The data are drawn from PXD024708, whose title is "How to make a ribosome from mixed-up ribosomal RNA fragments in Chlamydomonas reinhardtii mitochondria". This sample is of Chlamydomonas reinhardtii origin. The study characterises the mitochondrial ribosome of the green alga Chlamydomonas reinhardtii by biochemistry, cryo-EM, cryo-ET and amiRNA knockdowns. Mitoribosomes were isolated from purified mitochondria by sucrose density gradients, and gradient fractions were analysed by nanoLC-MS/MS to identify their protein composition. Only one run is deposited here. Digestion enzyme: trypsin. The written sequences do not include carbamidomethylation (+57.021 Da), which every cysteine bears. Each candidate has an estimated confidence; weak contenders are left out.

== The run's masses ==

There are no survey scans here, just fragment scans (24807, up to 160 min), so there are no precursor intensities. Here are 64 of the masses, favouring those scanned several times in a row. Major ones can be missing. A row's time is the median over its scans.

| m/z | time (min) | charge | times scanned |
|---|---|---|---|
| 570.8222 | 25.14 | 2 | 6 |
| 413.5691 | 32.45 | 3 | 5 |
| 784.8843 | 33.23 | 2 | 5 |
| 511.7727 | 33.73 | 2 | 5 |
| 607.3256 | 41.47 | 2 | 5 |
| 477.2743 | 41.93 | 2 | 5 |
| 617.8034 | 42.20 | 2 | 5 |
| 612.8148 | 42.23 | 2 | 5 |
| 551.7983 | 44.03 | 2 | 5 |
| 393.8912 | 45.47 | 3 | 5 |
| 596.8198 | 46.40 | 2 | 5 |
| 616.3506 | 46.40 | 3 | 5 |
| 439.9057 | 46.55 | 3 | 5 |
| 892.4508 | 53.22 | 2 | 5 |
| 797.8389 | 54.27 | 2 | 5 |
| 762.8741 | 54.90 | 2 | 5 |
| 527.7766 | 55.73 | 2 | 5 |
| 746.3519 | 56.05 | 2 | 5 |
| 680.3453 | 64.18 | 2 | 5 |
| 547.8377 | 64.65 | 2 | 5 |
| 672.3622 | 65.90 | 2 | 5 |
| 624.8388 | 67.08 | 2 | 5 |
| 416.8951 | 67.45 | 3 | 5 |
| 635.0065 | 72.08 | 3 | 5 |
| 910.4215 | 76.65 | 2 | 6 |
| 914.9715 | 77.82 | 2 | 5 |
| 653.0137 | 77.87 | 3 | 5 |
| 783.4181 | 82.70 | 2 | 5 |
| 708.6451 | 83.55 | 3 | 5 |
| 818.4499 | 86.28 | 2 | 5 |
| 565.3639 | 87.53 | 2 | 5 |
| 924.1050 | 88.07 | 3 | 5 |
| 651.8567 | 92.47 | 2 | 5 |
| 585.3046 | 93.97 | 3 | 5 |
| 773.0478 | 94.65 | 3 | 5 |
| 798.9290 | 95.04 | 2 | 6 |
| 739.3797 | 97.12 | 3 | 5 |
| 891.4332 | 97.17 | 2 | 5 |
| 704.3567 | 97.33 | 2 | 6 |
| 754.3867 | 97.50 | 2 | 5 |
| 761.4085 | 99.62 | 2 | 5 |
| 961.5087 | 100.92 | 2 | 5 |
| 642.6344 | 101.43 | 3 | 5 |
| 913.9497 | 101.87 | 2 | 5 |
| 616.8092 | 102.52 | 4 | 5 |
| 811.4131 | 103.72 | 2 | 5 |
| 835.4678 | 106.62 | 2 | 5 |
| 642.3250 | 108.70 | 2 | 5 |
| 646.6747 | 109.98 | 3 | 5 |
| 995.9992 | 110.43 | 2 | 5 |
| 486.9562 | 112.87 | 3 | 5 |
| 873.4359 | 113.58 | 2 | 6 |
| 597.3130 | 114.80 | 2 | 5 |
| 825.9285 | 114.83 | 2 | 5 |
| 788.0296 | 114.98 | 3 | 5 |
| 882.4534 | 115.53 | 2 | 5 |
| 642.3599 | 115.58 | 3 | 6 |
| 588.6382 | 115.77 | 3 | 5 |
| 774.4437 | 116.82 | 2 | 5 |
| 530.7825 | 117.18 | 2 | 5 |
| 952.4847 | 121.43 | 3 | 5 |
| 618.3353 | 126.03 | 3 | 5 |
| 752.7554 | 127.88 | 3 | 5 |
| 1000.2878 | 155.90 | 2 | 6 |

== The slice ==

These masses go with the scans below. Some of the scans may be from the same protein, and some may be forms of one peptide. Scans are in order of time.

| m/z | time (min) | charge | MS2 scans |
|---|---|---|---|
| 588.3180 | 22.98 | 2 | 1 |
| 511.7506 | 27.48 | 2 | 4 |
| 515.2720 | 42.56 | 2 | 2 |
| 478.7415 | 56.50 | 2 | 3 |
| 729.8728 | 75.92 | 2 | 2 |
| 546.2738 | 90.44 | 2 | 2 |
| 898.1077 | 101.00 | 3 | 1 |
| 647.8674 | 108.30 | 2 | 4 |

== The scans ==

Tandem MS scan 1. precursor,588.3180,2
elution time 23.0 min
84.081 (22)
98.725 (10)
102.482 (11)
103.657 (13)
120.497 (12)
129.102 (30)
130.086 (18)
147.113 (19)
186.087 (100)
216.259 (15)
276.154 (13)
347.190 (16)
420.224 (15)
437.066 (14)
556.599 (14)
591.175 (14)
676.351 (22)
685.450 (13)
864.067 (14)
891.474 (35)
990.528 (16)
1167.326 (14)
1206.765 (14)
Ion assignments: imm K-NH3 (84.081) | y1-H2O+ (129.102) | y1-NH3+ (130.086) | y1+ (147.113) | b2+ (186.087) | y2+ (276.154) | y3+ (347.190) | y6+ (676.351) | y8+ (891.474) | y9+ (990.528)
Candidates: {"ANVSKSELAEK": "99%"}
Protein: 40S ribosomal protein S24 (CHLRE_10g456200v5, A8I0I1)

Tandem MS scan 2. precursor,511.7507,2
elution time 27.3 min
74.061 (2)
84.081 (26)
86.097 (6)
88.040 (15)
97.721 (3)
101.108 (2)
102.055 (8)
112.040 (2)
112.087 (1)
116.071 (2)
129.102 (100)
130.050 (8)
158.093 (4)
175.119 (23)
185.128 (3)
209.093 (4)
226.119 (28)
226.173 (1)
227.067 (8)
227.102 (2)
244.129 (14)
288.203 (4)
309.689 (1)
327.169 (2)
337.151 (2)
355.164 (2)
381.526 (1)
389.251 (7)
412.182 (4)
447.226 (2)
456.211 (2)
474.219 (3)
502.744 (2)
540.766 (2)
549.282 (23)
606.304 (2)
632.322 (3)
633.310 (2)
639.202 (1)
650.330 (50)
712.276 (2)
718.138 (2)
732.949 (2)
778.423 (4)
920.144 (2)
Ion assignments: imm T (74.061) | imm K-NH3 (84.081) | imm L/I (86.097) | imm D (88.040) | imm K (101.108) | a1+ (102.055) | imm R-NH3 (112.087) | b1+ (130.050) | y1-NH3+ (158.093) | y1+ (175.119) | b2-H2O+ (227.067) | internal DK (244.129) | y2+ (288.203) | b3-H2O+ (355.164) | y3+ (389.251) | y7++ (447.226) | b4-H2O+ (456.211) | b4+ (474.219) | precursor-H2O++ (502.744) | y4+ (549.282) | y5-H2O+ (632.322) | y5+ (650.330) | y6+ (778.423)
Candidates: {"(+42.01)-SDKTCTIR": "99%"}
Protein: 40S ribosomal protein S24 (CHLRE_10g456200v5, A8I0I1)

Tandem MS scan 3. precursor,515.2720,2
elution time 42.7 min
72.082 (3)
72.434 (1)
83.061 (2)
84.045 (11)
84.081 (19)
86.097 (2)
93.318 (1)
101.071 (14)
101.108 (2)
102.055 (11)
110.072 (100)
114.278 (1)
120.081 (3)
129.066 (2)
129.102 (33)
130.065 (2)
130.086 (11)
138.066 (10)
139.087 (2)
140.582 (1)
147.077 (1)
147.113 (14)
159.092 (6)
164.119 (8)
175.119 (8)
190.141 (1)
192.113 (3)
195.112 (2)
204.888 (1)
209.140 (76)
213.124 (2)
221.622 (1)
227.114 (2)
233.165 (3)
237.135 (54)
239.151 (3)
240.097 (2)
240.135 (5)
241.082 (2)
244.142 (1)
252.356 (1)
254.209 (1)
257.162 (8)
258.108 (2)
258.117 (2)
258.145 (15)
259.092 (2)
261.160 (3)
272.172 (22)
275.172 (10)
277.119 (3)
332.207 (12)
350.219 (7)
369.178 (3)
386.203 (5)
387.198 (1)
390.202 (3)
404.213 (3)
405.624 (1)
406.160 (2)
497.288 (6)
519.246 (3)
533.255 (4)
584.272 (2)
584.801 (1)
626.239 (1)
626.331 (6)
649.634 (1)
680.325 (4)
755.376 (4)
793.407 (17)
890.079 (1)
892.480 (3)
Ion assignments: imm V (72.082) | imm E-H2O (84.045) | imm K-NH3 (84.081) | imm L/I (86.097) | imm Q (101.071) | imm K (101.108) | imm E (102.055) | imm H (110.072) | imm F (120.081) | y1-H2O+ (129.102) | y1-NH3+ (130.086) | y1+ (147.113) | a2+ (209.140) | internal LF-CO (233.165) | b2+ (237.135) | internal EQ-H2O (240.097) | internal EE-H2O (241.082) | y2-H2O+ (257.162) | internal EQ (258.108) | y2-NH3+ (258.145) | internal EE (259.092) | internal LF (261.160) | y2+ (275.172) | internal FE (277.119) | b3-H2O+ (332.207) | b3+ (350.219) | y3-H2O+ (386.203) | internal LFE (390.202) | y3+ (404.213) | internal FEE (406.160) | b4+ (497.288) | internal LFEE (519.246) | y4+ (533.255) | b5+ (626.331) | y5+ (680.325) | b6+ (755.376) | y6+ (793.407) | y7+ (892.480)
Candidates: {"HVLFEEQK": "99%"}
Protein: Uncharacterized protein (CHLRE_16g653601v5, A8J9C3)

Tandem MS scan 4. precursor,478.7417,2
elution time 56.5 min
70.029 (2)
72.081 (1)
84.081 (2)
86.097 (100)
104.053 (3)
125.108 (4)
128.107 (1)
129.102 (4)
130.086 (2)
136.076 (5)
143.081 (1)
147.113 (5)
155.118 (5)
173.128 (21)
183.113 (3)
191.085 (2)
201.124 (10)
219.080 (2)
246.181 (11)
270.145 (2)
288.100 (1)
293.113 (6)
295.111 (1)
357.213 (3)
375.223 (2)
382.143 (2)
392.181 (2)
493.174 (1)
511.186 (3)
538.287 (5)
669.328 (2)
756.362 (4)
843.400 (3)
Ion assignments: imm V (72.081) | imm K-NH3 (84.081) | imm L/I (86.097) | imm M (104.053) | y1-H2O+ (129.102) | y1-NH3+ (130.086) | imm Y (136.076) | y1+ (147.113) | a2+ (173.128) | b2-H2O+ (183.113) | internal SM-CO (191.085) | b2+ (201.124) | internal SM (219.080) | y2+ (246.181) | b3-H2O+ (270.145) | internal YE (293.113) | internal MY (295.111) | y3-H2O+ (357.213) | y3+ (375.223) | internal SMY (382.143) | internal YEV (392.181) | internal SMYE (511.186) | y4+ (538.287) | y5+ (669.328) | y6+ (756.362) | y7+ (843.400)
Candidates: {"LSSMYEVK": "99%"}
Protein: 40S ribosomal protein S24 (CHLRE_10g456200v5, A8I0I1)

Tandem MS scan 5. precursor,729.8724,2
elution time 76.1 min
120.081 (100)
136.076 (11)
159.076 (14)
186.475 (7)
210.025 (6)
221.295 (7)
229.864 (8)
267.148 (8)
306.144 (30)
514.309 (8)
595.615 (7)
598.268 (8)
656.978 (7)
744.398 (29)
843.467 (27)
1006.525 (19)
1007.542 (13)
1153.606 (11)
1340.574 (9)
Ion assignments: imm F (120.081) | imm Y (136.076) | b2+ (159.076) | b3+ (306.144) | y4+ (514.309) | b5-H2O+ (598.268) | y6+ (744.398) | y7+ (843.467) | y8+ (1006.525) | y9+ (1153.606)
Candidates: {"TGFFYVTEKNPR": "99%"}
Protein: Uncharacterized protein (CHLRE_16g653601v5, A8J9C3)

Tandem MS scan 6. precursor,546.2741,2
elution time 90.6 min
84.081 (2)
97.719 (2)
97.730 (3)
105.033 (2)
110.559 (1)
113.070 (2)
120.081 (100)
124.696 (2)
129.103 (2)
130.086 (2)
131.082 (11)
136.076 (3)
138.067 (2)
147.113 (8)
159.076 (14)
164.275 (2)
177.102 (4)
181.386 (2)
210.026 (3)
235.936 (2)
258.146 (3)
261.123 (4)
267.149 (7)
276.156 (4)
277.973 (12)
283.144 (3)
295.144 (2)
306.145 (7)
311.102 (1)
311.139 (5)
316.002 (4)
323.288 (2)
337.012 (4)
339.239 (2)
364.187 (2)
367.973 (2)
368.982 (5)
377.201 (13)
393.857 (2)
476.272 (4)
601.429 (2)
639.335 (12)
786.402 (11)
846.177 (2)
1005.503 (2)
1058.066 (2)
Compared with scan 5, this peptide measures about 367.20 Da lighter. Shared peaks include that scan's b2+ and b3+. Moved by the same mass: that scan's y4+ to 147.113 (y1+ here), y6+ to 377.201 (y3+ here), y7+ to 476.272 (y4+ here), y8+ to 639.335 (y5+ here), y9+ to 786.402 (y6+ here).
Ion assignments: imm K-NH3 (84.081) | imm F (120.081) | y1-H2O+ (129.103) | y1-NH3+ (130.086) | a2+ (131.082) | imm Y (136.076) | y1+ (147.113) | b2+ (159.076) | y2-H2O+ (258.146) | internal FF-CO (267.149) | y2+ (276.156) | internal FY-CO (283.144) | internal FF (295.144) | b3+ (306.145) | internal FY (311.139) | internal YVT (364.187) | y3+ (377.201) | y4+ (476.272) | y5+ (639.335) | y6+ (786.402)
Candidates: {"TGFFYVTEK": "99%"}
Protein: Uncharacterized protein (CHLRE_16g653601v5, A8J9C3)

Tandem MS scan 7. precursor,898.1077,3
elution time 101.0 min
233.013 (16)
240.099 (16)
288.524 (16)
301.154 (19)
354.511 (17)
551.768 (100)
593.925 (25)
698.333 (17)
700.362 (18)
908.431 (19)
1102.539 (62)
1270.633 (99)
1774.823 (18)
Ion assignments: b10++ (551.768) | y7+ (700.362) | b10+ (1102.539) | b12+ (1270.633)
Candidates: {"HPRPEEGTPTPAPEAAPQQEQAPAGK selected as M+1": "55%", "something unlisted": "45%"}
Protein: JmjC domain-containing protein (CHLRE_02g078700v5, A0A2K3E0C9), if the peptide is right

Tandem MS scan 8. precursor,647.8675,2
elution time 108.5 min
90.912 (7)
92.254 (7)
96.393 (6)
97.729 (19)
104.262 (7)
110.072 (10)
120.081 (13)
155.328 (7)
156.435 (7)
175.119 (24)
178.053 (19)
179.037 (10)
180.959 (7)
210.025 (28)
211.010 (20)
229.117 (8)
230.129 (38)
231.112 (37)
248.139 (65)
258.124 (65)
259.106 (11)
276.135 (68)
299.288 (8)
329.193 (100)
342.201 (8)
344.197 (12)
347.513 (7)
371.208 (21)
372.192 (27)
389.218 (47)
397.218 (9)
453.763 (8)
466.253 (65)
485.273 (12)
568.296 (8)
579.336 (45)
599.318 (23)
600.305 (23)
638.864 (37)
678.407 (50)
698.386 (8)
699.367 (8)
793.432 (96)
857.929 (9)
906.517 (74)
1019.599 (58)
Ion assignments: imm H (110.072) | imm F (120.081) | y1+ (175.119) | internal ID (229.117) | a2+ (248.139) | b2-H2O+ (258.124) | b2-NH3+ (259.106) | b2+ (276.135) | y3+ (329.193) | internal IID (342.201) | b3-H2O+ (371.208) | b3-NH3+ (372.192) | b3+ (389.218) | y7++ (397.218) | y8++ (453.763) | y4+ (466.253) | b4-NH3+ (485.273) | y5+ (579.336) | b5-H2O+ (599.318) | b5-NH3+ (600.305) | precursor-H2O++ (638.864) | y6+ (678.407) | b6-H2O+ (698.386) | b6-NH3+ (699.367) | y7+ (793.432) | y8+ (906.517) | y9+ (1019.599)
Candidates: {"QFIIDVLHPGR": "99%"}
Protein: 40S ribosomal protein S24 (CHLRE_10g456200v5, A8I0I1)

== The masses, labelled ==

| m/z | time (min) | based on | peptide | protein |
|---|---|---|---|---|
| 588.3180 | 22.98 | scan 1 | ANVSKSELAEK | 40S ribosomal protein S24 (A8I0I1) |
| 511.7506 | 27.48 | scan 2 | (+42.01)-SDKTCTIR | 40S ribosomal protein S24 (A8I0I1) |
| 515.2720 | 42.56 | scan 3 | HVLFEEQK | Uncharacterized protein (A8J9C3) |
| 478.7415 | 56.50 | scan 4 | LSSMYEVK | 40S ribosomal protein S24 (A8I0I1) |
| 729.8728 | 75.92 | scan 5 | TGFFYVTEKNPR | Uncharacterized protein (A8J9C3) |
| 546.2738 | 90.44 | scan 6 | TGFFYVTEK | Uncharacterized protein (A8J9C3) |
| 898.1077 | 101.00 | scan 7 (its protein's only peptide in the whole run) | HPRPEEGTPTPAPEAAPQQEQAPAGK selected as M+1 (uncertain) | JmjC domain-containing protein (A0A2K3E0C9), if the peptide is right (rests on one peptide) |
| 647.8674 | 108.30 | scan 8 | QFIIDVLHPGR | 40S ribosomal protein S24 (A8I0I1) |

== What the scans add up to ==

- Scans 1, 2, 4 and 8: 4 peptides of 40S ribosomal protein S24 (CHLRE_10g456200v5, A8I0I1). These scans cover residues 2-9 and 23-52 of its 131 residues.
- Scans 3, 5 and 6: 3 peptides of Uncharacterized protein (CHLRE_16g653601v5, A8J9C3). These scans cover residues 21-32 and 50-57 of its 59 residues.